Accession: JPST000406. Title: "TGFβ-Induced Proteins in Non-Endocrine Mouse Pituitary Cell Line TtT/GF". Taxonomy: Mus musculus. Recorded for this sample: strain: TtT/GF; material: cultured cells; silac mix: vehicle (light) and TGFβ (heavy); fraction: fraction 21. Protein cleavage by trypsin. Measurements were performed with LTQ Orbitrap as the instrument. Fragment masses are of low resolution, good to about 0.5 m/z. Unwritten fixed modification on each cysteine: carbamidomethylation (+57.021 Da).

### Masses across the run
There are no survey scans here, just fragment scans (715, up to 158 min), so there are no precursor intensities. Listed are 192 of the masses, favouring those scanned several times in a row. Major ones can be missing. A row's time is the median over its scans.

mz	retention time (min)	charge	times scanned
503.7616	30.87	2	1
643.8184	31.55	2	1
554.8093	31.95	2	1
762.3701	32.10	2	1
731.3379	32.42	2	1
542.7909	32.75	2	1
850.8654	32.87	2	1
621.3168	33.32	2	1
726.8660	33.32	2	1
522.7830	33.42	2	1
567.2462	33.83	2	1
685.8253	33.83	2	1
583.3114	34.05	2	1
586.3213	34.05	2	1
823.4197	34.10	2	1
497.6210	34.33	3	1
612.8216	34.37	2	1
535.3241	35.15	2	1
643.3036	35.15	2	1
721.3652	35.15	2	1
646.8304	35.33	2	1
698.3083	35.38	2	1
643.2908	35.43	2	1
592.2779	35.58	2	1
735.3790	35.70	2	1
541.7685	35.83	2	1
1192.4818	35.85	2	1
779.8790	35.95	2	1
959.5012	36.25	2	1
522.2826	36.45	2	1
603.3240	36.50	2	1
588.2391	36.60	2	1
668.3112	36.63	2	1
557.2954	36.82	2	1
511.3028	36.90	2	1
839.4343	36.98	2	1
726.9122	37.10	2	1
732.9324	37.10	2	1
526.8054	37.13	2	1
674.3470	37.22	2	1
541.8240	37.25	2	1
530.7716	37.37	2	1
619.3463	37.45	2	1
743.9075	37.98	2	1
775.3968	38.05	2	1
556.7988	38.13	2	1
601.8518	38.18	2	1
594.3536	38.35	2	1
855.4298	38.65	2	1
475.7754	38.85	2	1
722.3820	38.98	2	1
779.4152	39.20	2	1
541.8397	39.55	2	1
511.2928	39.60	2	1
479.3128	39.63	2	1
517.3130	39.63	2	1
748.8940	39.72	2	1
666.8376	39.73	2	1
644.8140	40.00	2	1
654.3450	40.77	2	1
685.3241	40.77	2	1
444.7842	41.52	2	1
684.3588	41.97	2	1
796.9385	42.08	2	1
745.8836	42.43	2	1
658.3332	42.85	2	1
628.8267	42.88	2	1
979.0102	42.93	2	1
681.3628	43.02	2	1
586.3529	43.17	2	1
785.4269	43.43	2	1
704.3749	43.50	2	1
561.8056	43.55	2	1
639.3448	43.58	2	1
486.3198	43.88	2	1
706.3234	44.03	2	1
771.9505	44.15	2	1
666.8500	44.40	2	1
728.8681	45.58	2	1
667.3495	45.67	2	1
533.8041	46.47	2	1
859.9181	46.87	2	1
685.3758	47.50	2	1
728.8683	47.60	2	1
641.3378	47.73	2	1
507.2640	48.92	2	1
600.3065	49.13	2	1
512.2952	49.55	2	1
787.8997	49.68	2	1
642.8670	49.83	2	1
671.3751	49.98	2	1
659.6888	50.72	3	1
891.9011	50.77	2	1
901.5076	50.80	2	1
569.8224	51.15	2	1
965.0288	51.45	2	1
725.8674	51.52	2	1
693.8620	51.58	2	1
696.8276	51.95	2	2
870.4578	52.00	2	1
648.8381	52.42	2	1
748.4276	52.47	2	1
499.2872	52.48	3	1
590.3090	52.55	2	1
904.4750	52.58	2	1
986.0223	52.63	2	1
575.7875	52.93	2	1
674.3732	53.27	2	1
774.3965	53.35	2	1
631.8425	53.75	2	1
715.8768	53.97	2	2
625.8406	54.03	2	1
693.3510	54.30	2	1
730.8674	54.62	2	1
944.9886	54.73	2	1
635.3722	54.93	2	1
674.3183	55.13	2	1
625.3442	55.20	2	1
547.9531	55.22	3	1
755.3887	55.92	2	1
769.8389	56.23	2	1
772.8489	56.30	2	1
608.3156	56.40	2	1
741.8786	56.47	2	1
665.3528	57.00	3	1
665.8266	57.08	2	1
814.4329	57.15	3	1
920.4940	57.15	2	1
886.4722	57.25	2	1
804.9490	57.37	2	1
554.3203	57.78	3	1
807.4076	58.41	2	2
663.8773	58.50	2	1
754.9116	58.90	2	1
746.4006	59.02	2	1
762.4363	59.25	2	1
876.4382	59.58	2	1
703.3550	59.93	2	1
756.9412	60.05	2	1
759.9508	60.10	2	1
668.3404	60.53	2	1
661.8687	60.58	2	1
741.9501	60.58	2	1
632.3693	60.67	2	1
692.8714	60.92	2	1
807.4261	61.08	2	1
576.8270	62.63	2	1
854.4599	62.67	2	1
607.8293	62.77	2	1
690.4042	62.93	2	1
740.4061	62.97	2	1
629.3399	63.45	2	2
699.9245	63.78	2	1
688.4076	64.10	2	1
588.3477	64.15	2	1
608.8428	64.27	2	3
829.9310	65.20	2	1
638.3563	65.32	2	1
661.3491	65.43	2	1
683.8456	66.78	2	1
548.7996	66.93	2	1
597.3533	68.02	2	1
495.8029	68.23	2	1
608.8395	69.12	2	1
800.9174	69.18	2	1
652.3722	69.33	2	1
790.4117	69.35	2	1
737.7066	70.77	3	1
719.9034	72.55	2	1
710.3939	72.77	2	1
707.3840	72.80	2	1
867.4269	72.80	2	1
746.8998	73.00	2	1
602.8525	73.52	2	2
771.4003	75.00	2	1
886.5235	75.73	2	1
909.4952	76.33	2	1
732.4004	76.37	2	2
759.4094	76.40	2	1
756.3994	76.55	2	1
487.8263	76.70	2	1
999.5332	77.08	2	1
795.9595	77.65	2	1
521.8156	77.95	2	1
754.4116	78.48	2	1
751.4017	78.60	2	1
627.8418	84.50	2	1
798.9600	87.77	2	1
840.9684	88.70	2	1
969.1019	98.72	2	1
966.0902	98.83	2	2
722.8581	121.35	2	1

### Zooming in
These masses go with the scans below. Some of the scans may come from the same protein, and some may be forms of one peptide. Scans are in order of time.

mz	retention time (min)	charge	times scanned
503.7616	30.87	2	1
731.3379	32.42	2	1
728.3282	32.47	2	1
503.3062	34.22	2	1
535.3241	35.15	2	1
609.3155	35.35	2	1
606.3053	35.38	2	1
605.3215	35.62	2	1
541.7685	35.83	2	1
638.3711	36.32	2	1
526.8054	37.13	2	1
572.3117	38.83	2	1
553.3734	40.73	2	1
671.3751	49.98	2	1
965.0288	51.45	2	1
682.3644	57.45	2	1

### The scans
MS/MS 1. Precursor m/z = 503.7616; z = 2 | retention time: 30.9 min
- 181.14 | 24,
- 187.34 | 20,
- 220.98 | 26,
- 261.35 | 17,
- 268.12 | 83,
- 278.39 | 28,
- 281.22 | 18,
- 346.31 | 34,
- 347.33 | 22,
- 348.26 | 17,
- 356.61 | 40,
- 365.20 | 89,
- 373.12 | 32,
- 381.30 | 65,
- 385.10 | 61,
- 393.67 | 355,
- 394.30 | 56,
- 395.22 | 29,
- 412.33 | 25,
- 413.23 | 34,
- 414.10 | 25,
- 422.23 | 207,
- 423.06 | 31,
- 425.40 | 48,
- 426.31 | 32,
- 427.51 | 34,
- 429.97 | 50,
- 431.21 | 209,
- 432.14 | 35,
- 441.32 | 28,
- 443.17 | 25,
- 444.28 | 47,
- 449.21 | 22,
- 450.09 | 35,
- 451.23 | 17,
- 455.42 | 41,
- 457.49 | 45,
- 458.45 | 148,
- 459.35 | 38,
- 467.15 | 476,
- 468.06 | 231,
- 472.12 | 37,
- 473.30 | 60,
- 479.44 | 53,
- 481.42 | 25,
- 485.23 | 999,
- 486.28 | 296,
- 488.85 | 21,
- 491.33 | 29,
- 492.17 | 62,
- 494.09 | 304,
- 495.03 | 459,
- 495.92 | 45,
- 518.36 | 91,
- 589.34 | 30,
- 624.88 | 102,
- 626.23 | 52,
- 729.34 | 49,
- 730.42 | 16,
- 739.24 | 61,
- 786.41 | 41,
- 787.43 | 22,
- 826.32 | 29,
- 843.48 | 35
Ion assignments: 181.14 y1 | 268.12 y2 | 381.30 y3 | 518.36 y4 | 729.34 y6 | 365.20 y6++ | 786.41 y7 | 393.67 y7++ | 843.48 y8 | 422.23 y8++ | 220.98 b2 | 626.23 b6 | 739.24 b7 | 472.12 b5-NH3 | 495.03 parent-H2O++ | 730.42 y6 M+1 | 787.43 y7 M+1
Likeliest peptide: YGGPNHISR[Label:13C(6)]
Reliability: 0.99
Source protein: Filamin-B (Flnb, Q80X90)

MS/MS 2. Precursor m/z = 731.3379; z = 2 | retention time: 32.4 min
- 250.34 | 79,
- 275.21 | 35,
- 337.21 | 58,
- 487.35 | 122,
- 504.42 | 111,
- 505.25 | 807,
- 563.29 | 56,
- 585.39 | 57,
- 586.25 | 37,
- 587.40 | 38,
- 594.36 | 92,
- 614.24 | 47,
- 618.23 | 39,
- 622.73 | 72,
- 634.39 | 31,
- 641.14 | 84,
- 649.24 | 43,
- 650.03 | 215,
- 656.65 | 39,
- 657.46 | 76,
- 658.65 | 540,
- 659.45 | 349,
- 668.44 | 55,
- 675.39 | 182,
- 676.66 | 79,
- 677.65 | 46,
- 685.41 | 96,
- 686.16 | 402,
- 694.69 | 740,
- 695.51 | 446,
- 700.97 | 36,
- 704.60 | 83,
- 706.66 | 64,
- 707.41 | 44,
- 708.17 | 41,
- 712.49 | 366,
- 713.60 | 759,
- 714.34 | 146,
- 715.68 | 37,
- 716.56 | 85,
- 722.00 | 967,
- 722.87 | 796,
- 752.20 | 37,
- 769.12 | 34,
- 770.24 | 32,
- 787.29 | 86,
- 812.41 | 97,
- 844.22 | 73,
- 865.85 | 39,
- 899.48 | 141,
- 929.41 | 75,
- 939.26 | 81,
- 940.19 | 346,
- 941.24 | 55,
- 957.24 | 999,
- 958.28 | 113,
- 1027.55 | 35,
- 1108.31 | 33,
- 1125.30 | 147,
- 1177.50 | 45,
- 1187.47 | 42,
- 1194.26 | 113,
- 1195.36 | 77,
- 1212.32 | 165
Ion assignments: 337.21 y3 | 505.25 y5 | 618.23 y6 | 675.39 y7 | 812.41 y8 | 899.48 y9 | 1027.55 y10 | 1187.47 y11 | 594.36 y11++ | 650.03 b5 | 787.29 b6 | 844.22 b7 | 957.24 b8 | 1125.30 b10 | 1212.32 b11 | 487.35 y5-H2O | 657.46 y7-H2O | 769.12 b6-H2O | 939.26 b8-H2O | 1108.31 b10-NH3 | 1194.26 b11-H2O | 722.00 parent-H2O++ | 958.28 b8 M+1
Likeliest peptide: CNCQSHGIPASPK[Label:13C(6)]
Reliability: 0.99
Source protein: Integrin beta-1 (Itgb1, P09055)

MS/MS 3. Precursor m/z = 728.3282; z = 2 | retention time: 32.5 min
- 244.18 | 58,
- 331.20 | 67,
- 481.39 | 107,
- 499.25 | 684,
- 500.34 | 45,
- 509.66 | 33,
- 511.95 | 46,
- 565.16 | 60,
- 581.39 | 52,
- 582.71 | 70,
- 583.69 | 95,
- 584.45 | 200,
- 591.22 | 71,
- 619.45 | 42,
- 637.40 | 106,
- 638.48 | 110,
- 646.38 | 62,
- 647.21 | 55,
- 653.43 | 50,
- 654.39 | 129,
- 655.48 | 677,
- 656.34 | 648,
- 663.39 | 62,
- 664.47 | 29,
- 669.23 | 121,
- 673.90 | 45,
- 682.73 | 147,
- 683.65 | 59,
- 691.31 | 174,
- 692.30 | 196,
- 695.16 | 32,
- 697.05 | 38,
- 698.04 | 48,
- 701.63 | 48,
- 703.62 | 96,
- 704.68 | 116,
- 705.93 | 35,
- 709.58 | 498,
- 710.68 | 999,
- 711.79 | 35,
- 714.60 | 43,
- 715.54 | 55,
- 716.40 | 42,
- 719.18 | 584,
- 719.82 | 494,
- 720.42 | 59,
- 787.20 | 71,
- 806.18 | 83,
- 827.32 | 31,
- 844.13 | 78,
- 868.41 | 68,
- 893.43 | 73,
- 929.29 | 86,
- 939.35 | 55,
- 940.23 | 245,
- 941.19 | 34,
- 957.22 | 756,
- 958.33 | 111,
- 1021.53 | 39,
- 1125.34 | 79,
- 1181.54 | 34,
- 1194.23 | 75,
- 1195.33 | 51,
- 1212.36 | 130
Relative to scan 2, the neutral mass is about 6.02 Da lighter. Recurring here: scan 2's b6, b7, b8, b10 and b11. Moved by the same mass: that scan's y3 to 331.20, y5 to 499.25, y7 to 669.23, y8 to 806.18, y9 to 893.43.
Ion assignments: 244.18 y2 | 331.20 y3 | 499.25 y5 | 669.23 y7 | 806.18 y8 | 893.43 y9 | 1021.53 y10 | 1181.54 y11 | 591.22 y11++ | 787.20 b6 | 844.13 b7 | 957.22 b8 | 1125.34 b10 | 1212.36 b11 | 655.48 b12++ | 939.35 b8-H2O | 940.23 b8-NH3 | 929.29 a8 | 719.18 parent-H2O++ | 500.34 y5 M+1 | 941.19 b8-NH3 M+1 | 958.33 b8 M+1
Likeliest peptide: CNCQSHGIPASPK
Reliability: 0.99
Source protein: Integrin beta-1 (Itgb1, P09055)

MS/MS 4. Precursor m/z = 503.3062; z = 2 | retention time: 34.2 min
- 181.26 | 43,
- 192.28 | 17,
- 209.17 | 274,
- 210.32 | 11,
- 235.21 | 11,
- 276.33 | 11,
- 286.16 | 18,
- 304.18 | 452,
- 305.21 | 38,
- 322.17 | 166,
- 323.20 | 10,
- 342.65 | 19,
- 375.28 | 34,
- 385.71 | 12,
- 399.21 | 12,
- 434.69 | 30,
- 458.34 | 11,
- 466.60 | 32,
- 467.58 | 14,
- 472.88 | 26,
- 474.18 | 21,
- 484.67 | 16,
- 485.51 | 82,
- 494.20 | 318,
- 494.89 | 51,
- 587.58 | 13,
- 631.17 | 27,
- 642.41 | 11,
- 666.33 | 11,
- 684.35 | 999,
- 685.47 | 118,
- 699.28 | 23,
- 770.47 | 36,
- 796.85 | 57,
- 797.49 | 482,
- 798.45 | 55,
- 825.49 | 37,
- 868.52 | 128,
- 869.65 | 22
Ion assignments: 375.28 y3 | 474.18 y4 | 684.35 y6 | 797.49 y7 | 868.52 y8 | 434.69 y8++ | 209.17 b2 | 322.17 b3 | 825.49 b8 | 304.18 b3-H2O | 494.20 parent-H2O++ | 685.47 y6 M+1 | 798.45 y7 M+1 | 869.65 y8 M+1
Likeliest peptide: HALPLVGHR[Label:13C(6)]
Reliability: 0.99
Source protein: Protein disulfide-isomerase A4 (Pdia4, P08003)

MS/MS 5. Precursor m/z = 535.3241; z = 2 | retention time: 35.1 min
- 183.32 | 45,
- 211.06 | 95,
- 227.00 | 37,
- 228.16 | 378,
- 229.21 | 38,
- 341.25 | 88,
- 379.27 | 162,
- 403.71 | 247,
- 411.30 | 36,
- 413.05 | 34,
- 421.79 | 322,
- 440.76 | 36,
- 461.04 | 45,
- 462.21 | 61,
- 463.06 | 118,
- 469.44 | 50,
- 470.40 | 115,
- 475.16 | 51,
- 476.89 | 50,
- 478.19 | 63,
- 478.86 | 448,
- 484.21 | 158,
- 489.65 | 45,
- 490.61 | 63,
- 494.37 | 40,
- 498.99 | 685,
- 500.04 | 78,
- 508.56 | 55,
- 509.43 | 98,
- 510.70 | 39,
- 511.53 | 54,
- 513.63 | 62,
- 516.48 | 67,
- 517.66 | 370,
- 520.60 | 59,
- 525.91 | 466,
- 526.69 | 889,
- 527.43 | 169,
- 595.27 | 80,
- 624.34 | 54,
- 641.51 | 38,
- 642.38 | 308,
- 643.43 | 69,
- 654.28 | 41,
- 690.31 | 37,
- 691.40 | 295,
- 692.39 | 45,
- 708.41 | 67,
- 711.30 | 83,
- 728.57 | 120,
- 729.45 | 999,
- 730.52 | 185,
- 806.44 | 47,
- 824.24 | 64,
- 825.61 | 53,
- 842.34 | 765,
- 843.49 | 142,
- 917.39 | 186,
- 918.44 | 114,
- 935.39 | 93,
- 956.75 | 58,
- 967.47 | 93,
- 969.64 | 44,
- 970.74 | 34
Ion assignments: 379.27 y3 | 642.38 y5 | 729.45 y6 | 842.34 y7 | 421.79 y7++ | 478.86 y8++ | 228.16 b2 | 341.25 b3 | 691.40 b6 | 917.39 b8 | 624.34 y5-H2O | 211.06 b2-NH3 | 411.30 b4-NH3 | 526.69 parent-H2O++ | 643.43 y5 M+1 | 692.39 b6 M+1 | 730.52 y6 M+1 | 843.49 y7 M+1 | 918.44 b8 M+1
Likeliest peptide: LNLSTR[Label:13C(6)]PEK[Label:13C(6)]
Reliability: 0.99
Source protein: Threonine--tRNA ligase 1, cytoplasmic (Tars1, Q9D0R2)

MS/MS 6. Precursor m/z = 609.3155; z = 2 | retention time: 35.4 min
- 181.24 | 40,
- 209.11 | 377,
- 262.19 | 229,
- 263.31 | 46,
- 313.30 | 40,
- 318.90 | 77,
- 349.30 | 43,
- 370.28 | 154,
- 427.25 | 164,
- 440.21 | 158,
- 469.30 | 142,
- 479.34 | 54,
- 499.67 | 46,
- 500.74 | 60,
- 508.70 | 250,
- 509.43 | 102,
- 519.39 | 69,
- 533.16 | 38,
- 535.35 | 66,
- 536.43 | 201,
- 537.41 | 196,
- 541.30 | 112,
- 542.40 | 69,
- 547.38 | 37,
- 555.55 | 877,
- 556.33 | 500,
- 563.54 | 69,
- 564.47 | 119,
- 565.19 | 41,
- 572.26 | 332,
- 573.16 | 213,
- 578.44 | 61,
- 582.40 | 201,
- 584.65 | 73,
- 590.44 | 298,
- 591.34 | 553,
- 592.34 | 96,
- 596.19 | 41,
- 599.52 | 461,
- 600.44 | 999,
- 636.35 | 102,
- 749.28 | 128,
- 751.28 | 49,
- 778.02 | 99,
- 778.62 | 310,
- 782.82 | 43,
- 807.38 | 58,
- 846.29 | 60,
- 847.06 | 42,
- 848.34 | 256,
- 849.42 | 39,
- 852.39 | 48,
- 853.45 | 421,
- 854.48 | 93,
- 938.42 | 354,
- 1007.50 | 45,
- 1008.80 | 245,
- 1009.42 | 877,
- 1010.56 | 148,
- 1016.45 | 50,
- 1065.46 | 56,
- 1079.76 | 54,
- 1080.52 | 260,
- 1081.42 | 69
Ion assignments: 313.30 y2 | 370.28 y3 | 469.30 y4 | 582.40 y5 | 778.62 y7 | 938.42 y8 | 1009.42 y9 | 1080.52 y10 | 209.11 b2 | 440.21 b4 | 636.35 b6 | 749.28 b7 | 848.34 b8 | 1065.46 b10 | 262.19 b3-H2O | 519.39 b5-H2O | 181.24 a2 | 600.44 parent-H2O++ | 849.42 b8 M+1 | 1010.56 y9 M+1 | 1081.42 y10 M+1
Likeliest peptide: HAACPVLVGCK[Label:13C(6)]
Reliability: 0.99
Source protein: Prolyl 4-hydroxylase subunit alpha-2 (P4ha2, Q60716)

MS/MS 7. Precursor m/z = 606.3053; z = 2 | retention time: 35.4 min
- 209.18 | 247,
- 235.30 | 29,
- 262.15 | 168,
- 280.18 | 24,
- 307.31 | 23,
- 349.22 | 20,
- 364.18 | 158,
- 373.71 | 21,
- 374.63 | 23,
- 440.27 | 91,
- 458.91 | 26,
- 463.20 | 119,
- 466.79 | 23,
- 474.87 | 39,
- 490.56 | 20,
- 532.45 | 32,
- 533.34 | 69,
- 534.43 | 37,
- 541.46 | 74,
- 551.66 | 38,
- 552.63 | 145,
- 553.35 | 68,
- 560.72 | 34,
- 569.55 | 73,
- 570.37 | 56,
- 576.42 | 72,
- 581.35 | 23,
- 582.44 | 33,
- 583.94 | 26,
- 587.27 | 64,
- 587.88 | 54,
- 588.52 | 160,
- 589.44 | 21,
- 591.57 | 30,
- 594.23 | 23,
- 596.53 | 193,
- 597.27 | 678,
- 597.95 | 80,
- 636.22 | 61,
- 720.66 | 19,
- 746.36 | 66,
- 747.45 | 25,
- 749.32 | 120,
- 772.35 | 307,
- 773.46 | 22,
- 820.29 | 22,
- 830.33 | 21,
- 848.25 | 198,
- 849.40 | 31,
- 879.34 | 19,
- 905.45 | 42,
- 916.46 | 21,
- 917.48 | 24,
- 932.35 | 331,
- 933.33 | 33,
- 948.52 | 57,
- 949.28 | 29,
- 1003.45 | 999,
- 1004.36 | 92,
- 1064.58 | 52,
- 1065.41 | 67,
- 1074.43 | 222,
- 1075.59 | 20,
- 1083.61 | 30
Compared with scan 6, this peptide measures about 6.02 Da lighter. Shared peaks include scan 6's b2, b4, b6, b7, b8 and b10. Moved by the same mass: scan 6's y3 to 364.18, y4 to 463.20, y7 to 772.35, y8 to 932.35, y9 to 1003.45.
Ion assignments: 364.18 y3 | 463.20 y4 | 772.35 y7 | 932.35 y8 | 1003.45 y9 | 1074.43 y10 | 209.18 b2 | 280.18 b3 | 440.27 b4 | 636.22 b6 | 749.32 b7 | 848.25 b8 | 905.45 b9 | 1065.41 b10 | 262.15 b3-H2O | 830.33 b8-H2O | 597.27 parent-H2O++ | 773.46 y7 M+1 | 849.40 b8 M+1 | 933.33 y8 M+1 | 1004.36 y9 M+1 | 1075.59 y10 M+1
Likeliest peptide: HAACPVLVGCK
Reliability: 0.99
Source protein: Prolyl 4-hydroxylase subunit alpha-2 (P4ha2, Q60716)

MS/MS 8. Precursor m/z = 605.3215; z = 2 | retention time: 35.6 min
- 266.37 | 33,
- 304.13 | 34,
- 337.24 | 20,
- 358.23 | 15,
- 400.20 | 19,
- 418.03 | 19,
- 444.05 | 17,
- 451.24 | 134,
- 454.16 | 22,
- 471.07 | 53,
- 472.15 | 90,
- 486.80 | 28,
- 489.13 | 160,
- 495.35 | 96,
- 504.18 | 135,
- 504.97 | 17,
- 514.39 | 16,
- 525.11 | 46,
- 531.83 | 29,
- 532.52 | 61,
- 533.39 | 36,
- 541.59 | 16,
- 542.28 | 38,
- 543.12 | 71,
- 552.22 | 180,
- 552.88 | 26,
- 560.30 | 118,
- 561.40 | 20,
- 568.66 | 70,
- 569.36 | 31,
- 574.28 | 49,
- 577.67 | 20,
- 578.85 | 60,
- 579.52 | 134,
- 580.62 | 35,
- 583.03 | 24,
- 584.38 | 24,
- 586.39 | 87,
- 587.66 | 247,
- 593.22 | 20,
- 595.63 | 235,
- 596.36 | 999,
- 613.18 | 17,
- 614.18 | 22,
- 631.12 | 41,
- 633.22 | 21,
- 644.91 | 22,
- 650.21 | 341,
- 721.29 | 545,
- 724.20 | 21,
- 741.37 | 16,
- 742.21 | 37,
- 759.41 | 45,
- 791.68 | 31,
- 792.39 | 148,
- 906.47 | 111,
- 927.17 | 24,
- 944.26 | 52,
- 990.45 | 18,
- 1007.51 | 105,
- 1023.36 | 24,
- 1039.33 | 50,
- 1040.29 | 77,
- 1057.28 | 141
Ion assignments: 337.24 y3 | 451.24 y4 | 579.52 y5 | 650.21 y6 | 721.29 y7 | 792.39 y8 | 906.47 y9 | 1007.51 y10 | 504.18 y10++ | 304.13 b3 | 489.13 b5 | 560.30 b6 | 631.12 b7 | 759.41 b8 | 944.26 b10 | 1057.28 b11 | 633.22 y6-NH3 | 495.35 y10-H2O++ | 471.07 b5-H2O | 472.15 b5-NH3 | 542.28 b6-H2O | 543.12 b6-NH3 | 613.18 b7-H2O | 614.18 b7-NH3 | 742.21 b8-NH3 | 1039.33 b11-H2O | 1040.29 b11-NH3 | 596.36 parent-H2O++ | 580.62 y5 M+1
Likeliest peptide: MATNAAAQNAIK[Label:13C(6)]
Reliability: 0.99
Source protein: Talin-1 (Tln1, P26039)

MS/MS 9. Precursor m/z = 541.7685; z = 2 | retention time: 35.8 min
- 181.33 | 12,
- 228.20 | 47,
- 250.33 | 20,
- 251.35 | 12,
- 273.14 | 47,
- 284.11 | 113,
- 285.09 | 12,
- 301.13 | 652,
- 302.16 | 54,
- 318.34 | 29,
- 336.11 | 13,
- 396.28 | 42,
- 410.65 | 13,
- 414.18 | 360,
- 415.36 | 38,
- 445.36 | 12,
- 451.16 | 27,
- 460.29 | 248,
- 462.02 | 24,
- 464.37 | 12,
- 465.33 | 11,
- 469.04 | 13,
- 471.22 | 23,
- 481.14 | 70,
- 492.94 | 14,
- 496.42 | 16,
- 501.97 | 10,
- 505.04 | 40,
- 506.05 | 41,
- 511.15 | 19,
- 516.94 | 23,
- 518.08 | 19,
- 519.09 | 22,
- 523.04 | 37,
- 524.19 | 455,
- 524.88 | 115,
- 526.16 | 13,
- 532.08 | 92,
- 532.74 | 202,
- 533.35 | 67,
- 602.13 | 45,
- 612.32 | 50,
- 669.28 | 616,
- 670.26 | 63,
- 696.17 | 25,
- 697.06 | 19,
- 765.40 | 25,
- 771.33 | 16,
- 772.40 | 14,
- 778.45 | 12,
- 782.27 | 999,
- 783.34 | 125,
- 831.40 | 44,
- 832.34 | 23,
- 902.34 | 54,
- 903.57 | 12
Ion assignments: 318.34 y2 | 481.14 y3 | 612.32 y4 | 669.28 y5 | 782.27 y6 | 460.29 y7++ | 301.13 b2 | 414.18 b3 | 471.22 b4 | 602.13 b5 | 284.11 b2-NH3 | 396.28 b3-H2O | 273.14 a2 | 532.74 parent-H2O++ | 415.36 b3 M+1 | 670.26 y5 M+1 | 783.34 y6 M+1
Likeliest peptide: YHLGMYHR[Label:13C(6)]
Reliability: 0.99
Source protein: 2-oxoglutarate dehydrogenase complex component E1 (Ogdh, Q60597)

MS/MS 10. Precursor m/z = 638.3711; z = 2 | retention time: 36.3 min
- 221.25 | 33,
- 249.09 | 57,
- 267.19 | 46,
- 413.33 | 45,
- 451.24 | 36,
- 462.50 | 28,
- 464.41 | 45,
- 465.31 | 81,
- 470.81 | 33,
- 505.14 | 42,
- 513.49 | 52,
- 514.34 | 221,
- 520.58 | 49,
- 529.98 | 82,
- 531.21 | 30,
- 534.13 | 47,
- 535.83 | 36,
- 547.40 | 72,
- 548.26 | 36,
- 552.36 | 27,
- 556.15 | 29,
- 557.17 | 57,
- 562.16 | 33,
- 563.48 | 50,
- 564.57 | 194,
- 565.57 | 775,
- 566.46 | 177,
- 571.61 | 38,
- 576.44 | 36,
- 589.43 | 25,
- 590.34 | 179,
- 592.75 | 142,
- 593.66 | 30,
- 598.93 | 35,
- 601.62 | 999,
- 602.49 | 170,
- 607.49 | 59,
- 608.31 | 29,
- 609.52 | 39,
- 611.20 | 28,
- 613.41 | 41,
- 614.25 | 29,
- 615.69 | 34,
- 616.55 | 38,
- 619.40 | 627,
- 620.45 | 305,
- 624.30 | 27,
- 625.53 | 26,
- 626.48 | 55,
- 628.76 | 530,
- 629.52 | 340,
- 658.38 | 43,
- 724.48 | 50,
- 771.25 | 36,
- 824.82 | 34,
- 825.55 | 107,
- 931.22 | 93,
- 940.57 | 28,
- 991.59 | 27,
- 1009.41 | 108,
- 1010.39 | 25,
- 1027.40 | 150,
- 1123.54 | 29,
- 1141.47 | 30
Ion assignments: 267.19 y2 | 590.34 y5 | 724.48 y6 | 825.55 y7 | 413.33 y7++ | 940.57 y8 | 470.81 y8++ | 1027.40 y9 | 514.34 y9++ | 451.24 b4 | 1009.41 b9 | 1123.54 b10 | 534.13 b5-H2O | 991.59 b9-H2O | 1010.39 b9 M+1
Likeliest peptide: FTSDTK[Label:13C(6)]PIINK[Label:13C(6)]
Reliability: 0.99
Source protein: Nuclear pore complex protein Nup93 (Nup93, Q8BJ71)

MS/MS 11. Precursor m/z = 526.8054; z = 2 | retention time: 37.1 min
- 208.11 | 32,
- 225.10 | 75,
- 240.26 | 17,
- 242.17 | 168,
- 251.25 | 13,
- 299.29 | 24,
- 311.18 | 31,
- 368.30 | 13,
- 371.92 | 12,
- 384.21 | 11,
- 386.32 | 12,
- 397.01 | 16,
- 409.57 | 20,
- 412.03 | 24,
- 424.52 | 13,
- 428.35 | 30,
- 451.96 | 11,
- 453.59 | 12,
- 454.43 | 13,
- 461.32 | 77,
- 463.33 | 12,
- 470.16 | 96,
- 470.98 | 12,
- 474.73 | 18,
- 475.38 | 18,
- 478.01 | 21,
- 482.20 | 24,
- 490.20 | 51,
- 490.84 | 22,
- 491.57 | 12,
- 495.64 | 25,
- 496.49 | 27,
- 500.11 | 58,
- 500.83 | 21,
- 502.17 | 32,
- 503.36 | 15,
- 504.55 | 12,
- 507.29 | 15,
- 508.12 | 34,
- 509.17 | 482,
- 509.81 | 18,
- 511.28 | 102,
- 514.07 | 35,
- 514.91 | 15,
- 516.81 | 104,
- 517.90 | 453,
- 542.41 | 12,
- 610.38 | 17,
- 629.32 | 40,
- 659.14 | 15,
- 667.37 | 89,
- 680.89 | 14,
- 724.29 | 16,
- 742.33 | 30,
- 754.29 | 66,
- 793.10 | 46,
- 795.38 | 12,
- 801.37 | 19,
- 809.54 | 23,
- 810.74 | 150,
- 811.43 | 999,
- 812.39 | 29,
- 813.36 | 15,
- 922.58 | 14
Ion assignments: 311.18 y3 | 511.28 y5 | 667.37 y7 | 811.43 y9 | 470.16 y10++ | 242.17 b2 | 299.29 b3 | 629.32 b7 | 742.33 b8 | 225.10 b2-NH3 | 517.90 parent-H2O++ | 812.39 y9 M+1
Likeliest peptide: LQGSGVSLASK[Label:13C(6)]
Reliability: 0.99
Source protein: AHNAK nucleoprotein (Ahnak, E9Q616)

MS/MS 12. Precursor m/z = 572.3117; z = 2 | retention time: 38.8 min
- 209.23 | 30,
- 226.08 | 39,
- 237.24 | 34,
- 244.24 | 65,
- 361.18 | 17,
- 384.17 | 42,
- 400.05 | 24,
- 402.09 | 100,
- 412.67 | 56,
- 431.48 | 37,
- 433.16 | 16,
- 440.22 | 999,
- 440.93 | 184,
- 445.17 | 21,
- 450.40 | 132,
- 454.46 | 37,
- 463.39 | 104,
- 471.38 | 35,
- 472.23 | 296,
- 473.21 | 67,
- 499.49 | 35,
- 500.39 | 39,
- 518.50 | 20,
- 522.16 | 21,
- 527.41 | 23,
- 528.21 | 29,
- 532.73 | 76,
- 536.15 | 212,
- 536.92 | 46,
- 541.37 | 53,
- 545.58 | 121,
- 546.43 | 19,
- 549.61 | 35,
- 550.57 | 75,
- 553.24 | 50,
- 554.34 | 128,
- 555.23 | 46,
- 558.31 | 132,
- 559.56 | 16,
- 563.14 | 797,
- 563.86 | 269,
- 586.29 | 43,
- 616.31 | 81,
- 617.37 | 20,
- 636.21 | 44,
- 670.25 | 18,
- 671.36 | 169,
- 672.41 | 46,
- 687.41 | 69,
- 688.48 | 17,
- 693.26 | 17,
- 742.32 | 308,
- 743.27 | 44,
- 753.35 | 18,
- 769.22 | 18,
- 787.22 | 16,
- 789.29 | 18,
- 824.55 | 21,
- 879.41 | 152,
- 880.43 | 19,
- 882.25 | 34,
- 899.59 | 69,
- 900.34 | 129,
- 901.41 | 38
Ion assignments: 244.24 y2 | 471.38 y4 | 558.31 y5 | 671.36 y6 | 742.32 y7 | 879.41 y8 | 440.22 y8++ | 402.09 b3 | 586.29 b5 | 900.34 b8 | 226.08 y2-H2O | 384.17 b3-H2O | 882.25 b8-H2O | 445.17 a4 | 563.14 parent-H2O++ | 672.41 y6 M+1 | 743.27 y7 M+1 | 880.43 y8 M+1 | 901.41 b8 M+1
Likeliest peptide: TYHALSNLPK
Reliability: 0.90

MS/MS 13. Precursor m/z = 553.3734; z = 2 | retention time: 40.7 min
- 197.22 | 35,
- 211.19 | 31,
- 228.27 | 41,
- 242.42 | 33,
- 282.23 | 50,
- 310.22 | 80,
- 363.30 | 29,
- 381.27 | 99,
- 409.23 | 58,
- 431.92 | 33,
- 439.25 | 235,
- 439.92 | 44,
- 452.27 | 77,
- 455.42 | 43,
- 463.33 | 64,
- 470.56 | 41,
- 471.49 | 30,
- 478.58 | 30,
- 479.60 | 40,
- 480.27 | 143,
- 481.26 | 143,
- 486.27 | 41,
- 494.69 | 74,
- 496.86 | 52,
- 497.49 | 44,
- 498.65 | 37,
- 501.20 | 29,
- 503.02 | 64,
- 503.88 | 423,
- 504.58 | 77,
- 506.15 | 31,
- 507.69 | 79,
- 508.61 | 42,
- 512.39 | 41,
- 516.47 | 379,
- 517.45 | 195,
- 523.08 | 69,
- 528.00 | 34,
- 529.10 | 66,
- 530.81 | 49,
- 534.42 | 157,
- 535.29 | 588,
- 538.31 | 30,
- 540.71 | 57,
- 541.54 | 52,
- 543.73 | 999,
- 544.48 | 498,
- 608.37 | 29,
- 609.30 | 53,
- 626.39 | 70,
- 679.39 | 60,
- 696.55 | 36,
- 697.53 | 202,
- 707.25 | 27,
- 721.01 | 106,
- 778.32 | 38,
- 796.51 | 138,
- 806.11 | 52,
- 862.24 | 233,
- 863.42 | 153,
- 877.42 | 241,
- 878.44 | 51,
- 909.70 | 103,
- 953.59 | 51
Ion assignments: 363.30 y3 | 497.49 y4 | 626.39 y5 | 697.53 y6 | 796.51 y7 | 909.70 y8 | 503.88 y9++ | 197.22 b2 | 310.22 b3 | 409.23 b4 | 480.27 b5 | 609.30 b6 | 953.59 b9 | 608.37 y5-H2O | 679.39 y6-H2O | 282.23 a3 | 381.27 a4 | 452.27 a5 | 544.48 parent-H2O++
Likeliest peptide: VPLVAEK[Label:13C(6)]PLK[Label:13C(6)]
Reliability: 0.99
Source protein: Glycine--tRNA ligase (Gars1, Q9CZD3)

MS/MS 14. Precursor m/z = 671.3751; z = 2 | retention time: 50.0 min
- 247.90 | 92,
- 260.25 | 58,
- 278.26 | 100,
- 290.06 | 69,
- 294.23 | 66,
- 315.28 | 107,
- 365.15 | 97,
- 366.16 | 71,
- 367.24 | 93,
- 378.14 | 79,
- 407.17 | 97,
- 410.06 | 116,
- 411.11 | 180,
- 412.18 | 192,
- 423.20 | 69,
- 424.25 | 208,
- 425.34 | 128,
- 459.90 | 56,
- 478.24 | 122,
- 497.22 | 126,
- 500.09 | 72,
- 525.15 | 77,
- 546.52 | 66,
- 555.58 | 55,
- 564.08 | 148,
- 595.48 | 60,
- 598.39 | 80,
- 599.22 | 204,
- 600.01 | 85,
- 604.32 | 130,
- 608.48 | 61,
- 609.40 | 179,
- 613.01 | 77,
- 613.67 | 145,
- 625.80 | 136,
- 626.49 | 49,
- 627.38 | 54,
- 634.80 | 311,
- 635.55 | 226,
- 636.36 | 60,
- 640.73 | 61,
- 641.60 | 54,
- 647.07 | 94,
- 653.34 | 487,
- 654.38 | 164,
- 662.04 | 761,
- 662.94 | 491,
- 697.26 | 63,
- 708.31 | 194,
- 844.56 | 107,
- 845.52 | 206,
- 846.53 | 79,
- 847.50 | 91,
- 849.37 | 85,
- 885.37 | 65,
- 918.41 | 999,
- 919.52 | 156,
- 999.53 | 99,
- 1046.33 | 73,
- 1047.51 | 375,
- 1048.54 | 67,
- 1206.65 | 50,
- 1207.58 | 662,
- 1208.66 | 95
Ion assignments: 278.26 y2 | 478.24 y4 | 609.40 y5 | 708.31 y6 | 411.11 y7++ | 918.41 y8 | 459.90 y8++ | 1047.51 y9 | 1207.58 y10 | 604.32 y10++ | 424.25 b3 | 367.24 b6++ | 260.25 y2-H2O | 407.17 b3-NH3 | 847.50 b7-NH3 | 662.04 parent-H2O++ | 919.52 y8 M+1 | 1048.54 y9 M+1 | 1208.66 y10 M+1
Likeliest peptide: K[Label:13C(6)]CEPIVMTVPR[Label:13C(6)]
Reliability: 0.99
Source protein: Coronin-1B (Coro1b, Q9WUM3)

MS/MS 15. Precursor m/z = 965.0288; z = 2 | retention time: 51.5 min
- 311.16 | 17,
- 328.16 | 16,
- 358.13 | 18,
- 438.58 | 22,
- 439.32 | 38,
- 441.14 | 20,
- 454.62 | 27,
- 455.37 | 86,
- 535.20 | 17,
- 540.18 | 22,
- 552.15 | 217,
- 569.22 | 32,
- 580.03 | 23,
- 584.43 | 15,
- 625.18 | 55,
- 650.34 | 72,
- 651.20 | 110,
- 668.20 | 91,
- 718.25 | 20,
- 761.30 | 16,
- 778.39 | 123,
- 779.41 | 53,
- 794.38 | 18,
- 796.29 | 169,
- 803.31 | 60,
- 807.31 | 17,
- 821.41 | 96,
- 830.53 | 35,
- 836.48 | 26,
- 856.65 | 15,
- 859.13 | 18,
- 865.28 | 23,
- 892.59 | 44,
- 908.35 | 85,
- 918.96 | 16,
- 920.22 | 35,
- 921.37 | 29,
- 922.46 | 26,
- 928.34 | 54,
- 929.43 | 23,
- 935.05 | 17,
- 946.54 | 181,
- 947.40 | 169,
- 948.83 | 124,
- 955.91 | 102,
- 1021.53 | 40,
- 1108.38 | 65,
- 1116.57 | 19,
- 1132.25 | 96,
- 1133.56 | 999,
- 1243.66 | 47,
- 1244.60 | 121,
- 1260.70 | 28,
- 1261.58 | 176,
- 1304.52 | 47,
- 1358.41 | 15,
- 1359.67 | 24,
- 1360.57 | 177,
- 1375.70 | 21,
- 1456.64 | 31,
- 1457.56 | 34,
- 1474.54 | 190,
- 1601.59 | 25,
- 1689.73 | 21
Ion assignments: -
Likeliest peptide: none found

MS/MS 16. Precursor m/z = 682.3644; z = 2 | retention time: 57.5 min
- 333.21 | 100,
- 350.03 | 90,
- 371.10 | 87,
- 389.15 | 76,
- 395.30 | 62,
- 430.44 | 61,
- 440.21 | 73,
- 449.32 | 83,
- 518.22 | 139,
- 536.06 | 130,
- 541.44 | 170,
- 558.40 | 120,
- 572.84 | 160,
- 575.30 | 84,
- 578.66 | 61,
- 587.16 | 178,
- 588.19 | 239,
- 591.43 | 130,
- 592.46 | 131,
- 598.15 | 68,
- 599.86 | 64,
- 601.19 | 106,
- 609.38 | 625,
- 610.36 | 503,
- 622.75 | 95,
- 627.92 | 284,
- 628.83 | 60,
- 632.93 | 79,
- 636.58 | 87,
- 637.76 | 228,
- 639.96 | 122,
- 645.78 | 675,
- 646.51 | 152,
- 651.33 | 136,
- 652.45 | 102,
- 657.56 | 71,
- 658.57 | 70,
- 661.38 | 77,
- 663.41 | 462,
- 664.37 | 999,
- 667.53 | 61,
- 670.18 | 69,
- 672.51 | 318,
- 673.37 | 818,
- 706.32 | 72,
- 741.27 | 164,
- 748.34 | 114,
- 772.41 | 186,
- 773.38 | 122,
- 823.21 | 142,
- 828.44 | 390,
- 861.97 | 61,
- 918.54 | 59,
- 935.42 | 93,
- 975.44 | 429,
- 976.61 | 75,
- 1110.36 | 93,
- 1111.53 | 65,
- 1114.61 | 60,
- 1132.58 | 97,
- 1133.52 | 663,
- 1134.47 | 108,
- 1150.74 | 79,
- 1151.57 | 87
Ion assignments: 440.21 y4 | 541.44 y5 | 741.27 y7 | 828.44 y8 | 975.44 y9 | 1133.52 y11 | 632.93 y12++ | 389.15 b4 | 536.06 b5 | 823.21 b8 | 518.22 b5-H2O | 706.32 b7-H2O | 371.10 b4-H2O or y7++ | 673.37 parent-H2O++ | 976.61 y9 M+1 | 1134.47 y11 M+1
Likeliest peptide: VMGTFSTVTSTVK[Label:13C(6)]
Reliability: 0.99
Source protein: Signal recognition particle receptor subunit alpha (Srpra, Q9DBG7)

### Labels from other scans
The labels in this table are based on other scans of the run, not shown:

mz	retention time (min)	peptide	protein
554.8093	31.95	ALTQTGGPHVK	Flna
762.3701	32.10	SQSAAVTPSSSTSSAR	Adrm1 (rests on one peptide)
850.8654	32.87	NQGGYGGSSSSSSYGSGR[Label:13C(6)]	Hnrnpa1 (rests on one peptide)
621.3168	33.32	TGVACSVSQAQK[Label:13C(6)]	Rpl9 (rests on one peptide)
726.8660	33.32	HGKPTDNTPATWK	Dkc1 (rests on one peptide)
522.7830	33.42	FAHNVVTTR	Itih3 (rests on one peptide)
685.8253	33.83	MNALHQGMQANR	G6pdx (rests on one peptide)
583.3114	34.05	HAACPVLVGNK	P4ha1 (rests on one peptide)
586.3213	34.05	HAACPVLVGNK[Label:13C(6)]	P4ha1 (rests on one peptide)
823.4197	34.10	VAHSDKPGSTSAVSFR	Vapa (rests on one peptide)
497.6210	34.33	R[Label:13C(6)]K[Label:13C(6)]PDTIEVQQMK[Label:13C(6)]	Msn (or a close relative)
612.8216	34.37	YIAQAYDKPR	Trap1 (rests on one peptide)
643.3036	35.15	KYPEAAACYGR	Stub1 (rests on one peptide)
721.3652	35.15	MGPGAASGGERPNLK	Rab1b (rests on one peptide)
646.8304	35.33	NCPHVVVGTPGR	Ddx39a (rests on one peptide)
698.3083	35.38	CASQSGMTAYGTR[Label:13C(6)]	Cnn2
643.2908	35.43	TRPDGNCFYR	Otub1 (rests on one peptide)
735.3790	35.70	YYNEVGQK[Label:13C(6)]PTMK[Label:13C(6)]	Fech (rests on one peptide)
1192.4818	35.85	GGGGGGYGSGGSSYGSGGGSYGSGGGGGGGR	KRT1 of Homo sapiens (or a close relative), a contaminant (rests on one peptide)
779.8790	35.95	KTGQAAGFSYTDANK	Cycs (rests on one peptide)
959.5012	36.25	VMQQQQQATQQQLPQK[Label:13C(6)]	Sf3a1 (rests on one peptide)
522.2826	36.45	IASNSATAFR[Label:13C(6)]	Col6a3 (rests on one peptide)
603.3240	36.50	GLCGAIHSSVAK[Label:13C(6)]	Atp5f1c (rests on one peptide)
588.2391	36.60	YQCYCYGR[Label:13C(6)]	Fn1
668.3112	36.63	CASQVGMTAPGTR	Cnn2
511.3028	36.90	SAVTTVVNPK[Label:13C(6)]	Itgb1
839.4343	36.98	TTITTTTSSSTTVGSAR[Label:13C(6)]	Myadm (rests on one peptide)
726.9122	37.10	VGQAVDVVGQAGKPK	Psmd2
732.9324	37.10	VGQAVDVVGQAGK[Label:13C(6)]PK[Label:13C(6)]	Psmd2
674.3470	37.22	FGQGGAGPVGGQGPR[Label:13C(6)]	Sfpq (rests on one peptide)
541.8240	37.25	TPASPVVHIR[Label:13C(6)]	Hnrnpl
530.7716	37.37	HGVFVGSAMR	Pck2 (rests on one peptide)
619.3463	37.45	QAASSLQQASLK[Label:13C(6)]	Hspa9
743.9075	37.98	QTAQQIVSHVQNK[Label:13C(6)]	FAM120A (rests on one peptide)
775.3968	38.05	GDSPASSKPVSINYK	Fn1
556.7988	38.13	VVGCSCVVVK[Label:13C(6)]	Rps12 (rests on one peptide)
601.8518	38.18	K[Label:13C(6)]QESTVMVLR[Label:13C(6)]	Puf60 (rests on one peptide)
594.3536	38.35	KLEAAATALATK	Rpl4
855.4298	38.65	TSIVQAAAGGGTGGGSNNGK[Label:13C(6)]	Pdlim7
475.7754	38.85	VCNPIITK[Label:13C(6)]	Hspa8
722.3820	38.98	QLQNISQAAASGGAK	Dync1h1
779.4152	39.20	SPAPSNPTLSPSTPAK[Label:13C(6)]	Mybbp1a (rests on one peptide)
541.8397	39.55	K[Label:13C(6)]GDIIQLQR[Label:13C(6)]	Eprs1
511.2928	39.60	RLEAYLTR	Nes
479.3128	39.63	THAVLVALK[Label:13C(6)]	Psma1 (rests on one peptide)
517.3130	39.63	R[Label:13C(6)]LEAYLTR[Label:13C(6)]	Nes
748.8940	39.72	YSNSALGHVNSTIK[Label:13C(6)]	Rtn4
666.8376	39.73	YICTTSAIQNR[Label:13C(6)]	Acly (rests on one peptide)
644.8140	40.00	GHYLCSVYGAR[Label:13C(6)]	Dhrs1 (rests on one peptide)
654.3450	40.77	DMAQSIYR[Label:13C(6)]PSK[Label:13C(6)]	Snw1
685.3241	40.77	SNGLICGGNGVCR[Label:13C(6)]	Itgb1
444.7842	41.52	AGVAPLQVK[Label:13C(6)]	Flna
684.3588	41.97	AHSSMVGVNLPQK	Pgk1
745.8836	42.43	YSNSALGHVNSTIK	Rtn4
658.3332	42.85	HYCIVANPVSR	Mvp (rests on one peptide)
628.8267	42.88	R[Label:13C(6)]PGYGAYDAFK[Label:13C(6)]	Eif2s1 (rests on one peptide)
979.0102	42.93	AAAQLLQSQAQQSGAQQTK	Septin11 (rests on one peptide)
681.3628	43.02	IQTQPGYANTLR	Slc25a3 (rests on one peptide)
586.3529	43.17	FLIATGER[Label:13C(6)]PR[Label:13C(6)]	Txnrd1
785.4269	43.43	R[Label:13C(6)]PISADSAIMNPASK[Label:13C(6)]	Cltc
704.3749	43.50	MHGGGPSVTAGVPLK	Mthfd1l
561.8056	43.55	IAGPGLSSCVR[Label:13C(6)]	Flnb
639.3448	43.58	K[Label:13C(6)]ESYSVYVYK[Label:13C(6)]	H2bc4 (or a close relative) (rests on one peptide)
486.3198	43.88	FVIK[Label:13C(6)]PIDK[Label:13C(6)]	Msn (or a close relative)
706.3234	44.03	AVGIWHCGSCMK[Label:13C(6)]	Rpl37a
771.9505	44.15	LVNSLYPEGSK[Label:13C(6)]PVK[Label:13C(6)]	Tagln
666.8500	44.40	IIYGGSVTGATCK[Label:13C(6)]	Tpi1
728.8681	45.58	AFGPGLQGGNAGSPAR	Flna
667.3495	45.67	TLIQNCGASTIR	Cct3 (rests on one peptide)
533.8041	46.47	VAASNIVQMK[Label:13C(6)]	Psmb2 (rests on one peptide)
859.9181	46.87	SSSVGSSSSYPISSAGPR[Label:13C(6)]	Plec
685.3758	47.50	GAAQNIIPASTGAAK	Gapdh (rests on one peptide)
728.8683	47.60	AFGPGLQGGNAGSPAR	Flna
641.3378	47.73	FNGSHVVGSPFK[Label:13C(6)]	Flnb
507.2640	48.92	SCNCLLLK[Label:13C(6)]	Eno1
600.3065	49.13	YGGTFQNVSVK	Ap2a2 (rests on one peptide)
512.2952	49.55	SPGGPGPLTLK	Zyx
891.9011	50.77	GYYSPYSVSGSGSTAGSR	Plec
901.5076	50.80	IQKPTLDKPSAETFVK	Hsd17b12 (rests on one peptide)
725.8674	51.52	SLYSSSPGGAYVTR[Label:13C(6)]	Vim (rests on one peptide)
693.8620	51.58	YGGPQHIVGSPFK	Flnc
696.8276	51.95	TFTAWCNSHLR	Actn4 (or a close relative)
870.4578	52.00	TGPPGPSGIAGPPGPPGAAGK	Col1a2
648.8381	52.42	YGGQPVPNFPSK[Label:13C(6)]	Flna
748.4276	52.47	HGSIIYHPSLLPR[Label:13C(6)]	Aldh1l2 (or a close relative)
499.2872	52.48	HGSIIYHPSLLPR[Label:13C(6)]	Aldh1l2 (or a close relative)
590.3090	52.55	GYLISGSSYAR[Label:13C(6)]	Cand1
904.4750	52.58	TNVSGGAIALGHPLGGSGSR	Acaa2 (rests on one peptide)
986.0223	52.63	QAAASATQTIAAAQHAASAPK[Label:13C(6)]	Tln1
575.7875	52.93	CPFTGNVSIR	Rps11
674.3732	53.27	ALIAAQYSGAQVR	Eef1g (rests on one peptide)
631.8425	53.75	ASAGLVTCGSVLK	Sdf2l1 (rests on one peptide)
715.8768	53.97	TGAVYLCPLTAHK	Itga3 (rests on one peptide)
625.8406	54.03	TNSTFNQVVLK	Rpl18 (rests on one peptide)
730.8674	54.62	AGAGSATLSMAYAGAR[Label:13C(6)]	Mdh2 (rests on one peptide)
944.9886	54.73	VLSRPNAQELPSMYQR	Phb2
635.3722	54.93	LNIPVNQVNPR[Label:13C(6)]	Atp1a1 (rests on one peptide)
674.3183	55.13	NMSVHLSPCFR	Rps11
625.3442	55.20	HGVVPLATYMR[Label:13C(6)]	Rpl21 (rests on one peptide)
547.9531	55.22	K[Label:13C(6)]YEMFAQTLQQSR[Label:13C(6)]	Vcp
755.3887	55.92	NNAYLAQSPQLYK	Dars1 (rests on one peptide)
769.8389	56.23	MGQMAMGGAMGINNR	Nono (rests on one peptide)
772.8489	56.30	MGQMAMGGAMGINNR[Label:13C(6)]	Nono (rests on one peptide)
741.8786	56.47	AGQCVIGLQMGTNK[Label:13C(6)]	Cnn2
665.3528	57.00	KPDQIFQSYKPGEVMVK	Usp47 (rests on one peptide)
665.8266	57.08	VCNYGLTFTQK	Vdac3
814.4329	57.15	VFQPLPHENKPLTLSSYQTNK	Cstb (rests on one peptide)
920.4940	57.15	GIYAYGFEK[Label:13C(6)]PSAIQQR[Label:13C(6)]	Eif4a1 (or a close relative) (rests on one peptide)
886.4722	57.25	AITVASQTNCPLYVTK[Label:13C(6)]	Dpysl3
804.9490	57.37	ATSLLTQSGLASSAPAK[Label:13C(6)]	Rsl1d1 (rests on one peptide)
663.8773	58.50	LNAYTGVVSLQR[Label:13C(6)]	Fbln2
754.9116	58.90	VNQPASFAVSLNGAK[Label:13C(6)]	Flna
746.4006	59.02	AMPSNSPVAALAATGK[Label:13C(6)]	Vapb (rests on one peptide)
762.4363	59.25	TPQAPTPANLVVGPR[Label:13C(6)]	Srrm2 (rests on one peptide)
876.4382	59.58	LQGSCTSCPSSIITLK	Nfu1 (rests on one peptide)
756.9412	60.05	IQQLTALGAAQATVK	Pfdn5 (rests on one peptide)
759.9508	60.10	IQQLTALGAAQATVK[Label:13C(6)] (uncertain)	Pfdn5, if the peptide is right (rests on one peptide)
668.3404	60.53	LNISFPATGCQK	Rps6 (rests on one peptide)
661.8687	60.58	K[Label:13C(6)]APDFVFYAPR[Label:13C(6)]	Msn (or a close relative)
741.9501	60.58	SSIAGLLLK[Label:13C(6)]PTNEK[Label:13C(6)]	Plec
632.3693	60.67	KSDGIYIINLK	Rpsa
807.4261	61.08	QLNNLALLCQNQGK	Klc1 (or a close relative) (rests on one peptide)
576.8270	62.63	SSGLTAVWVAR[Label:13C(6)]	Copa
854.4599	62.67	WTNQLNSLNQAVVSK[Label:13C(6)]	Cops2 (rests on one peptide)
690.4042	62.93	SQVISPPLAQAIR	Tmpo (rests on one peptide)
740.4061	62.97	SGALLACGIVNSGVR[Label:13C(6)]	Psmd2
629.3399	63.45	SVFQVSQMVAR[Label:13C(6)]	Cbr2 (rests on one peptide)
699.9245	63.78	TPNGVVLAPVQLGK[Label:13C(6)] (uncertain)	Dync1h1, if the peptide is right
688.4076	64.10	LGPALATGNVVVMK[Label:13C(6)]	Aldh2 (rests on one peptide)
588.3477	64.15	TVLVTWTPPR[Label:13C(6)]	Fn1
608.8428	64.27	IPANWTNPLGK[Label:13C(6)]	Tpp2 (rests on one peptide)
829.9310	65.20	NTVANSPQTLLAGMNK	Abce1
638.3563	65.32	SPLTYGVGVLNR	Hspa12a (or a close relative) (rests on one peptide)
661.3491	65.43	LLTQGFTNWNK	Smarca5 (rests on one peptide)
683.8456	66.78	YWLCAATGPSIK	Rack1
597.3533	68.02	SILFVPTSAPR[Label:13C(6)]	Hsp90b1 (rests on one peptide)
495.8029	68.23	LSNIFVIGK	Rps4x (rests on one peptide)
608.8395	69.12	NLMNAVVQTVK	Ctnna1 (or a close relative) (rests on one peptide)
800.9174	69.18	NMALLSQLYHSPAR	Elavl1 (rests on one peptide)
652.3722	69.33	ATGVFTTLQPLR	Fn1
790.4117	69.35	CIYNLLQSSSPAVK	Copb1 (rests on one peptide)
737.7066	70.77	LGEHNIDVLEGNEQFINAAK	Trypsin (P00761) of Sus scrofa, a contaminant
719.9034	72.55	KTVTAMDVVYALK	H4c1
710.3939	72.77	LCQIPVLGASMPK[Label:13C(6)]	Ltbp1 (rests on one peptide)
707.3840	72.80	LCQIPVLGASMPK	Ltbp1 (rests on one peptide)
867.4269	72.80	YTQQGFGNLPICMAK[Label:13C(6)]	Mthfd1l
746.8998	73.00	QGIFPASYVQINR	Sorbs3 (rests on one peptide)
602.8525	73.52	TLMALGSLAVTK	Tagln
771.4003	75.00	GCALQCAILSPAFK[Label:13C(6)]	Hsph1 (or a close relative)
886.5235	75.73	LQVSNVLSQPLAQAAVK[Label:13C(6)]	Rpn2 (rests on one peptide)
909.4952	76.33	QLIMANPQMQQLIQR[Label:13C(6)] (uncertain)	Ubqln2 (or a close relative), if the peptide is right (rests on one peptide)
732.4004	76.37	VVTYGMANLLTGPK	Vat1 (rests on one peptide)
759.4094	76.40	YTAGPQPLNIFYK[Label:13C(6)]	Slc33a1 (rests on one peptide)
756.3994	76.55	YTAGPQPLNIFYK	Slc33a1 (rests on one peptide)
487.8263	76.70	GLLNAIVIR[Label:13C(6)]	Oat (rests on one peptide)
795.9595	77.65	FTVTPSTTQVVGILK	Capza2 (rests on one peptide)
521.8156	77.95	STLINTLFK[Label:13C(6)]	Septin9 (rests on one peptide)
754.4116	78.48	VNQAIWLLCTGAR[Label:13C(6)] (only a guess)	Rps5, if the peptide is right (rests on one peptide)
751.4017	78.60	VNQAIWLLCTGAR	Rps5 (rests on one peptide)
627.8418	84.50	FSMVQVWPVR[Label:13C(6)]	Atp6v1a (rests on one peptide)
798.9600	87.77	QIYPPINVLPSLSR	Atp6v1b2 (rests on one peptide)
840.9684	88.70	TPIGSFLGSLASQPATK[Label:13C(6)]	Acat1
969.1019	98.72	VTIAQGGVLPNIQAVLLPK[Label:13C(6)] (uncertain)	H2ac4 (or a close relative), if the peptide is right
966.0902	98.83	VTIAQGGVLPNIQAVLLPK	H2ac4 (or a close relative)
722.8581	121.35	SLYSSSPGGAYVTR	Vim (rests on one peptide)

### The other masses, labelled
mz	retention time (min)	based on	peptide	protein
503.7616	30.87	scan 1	YGGPNHISR[Label:13C(6)]	Flnb
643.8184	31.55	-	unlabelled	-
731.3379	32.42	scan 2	CNCQSHGIPASPK[Label:13C(6)]	Itgb1
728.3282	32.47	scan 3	CNCQSHGIPASPK	Itgb1
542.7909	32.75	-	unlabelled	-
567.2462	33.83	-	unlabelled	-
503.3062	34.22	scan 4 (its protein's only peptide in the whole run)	HALPLVGHR[Label:13C(6)]	Pdia4 (rests on one peptide)
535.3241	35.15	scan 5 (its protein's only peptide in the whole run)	LNLSTR[Label:13C(6)]PEK[Label:13C(6)]	Tars1 (rests on one peptide)
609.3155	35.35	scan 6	HAACPVLVGCK[Label:13C(6)]	P4ha2
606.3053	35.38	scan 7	HAACPVLVGCK	P4ha2
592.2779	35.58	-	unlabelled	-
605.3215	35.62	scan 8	MATNAAAQNAIK[Label:13C(6)]	Tln1
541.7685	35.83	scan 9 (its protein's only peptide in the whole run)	YHLGMYHR[Label:13C(6)]	Ogdh (rests on one peptide)
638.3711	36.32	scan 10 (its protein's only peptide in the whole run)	FTSDTK[Label:13C(6)]PIINK[Label:13C(6)]	Nup93 (rests on one peptide)
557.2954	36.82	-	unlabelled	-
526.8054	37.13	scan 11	LQGSGVSLASK[Label:13C(6)]	Ahnak
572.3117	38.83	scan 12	TYHALSNLPK	-
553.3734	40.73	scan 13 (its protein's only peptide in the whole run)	VPLVAEK[Label:13C(6)]PLK[Label:13C(6)]	Gars1 (rests on one peptide)
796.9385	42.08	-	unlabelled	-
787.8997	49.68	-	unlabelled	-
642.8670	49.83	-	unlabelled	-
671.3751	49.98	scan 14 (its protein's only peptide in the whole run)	K[Label:13C(6)]CEPIVMTVPR[Label:13C(6)]	Coro1b (rests on one peptide)
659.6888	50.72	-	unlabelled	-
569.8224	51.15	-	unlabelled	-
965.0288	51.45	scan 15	unlabelled	-
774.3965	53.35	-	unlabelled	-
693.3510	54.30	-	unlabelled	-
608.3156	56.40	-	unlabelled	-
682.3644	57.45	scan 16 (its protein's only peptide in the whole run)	VMGTFSTVTSTVK[Label:13C(6)]	Srpra (rests on one peptide)
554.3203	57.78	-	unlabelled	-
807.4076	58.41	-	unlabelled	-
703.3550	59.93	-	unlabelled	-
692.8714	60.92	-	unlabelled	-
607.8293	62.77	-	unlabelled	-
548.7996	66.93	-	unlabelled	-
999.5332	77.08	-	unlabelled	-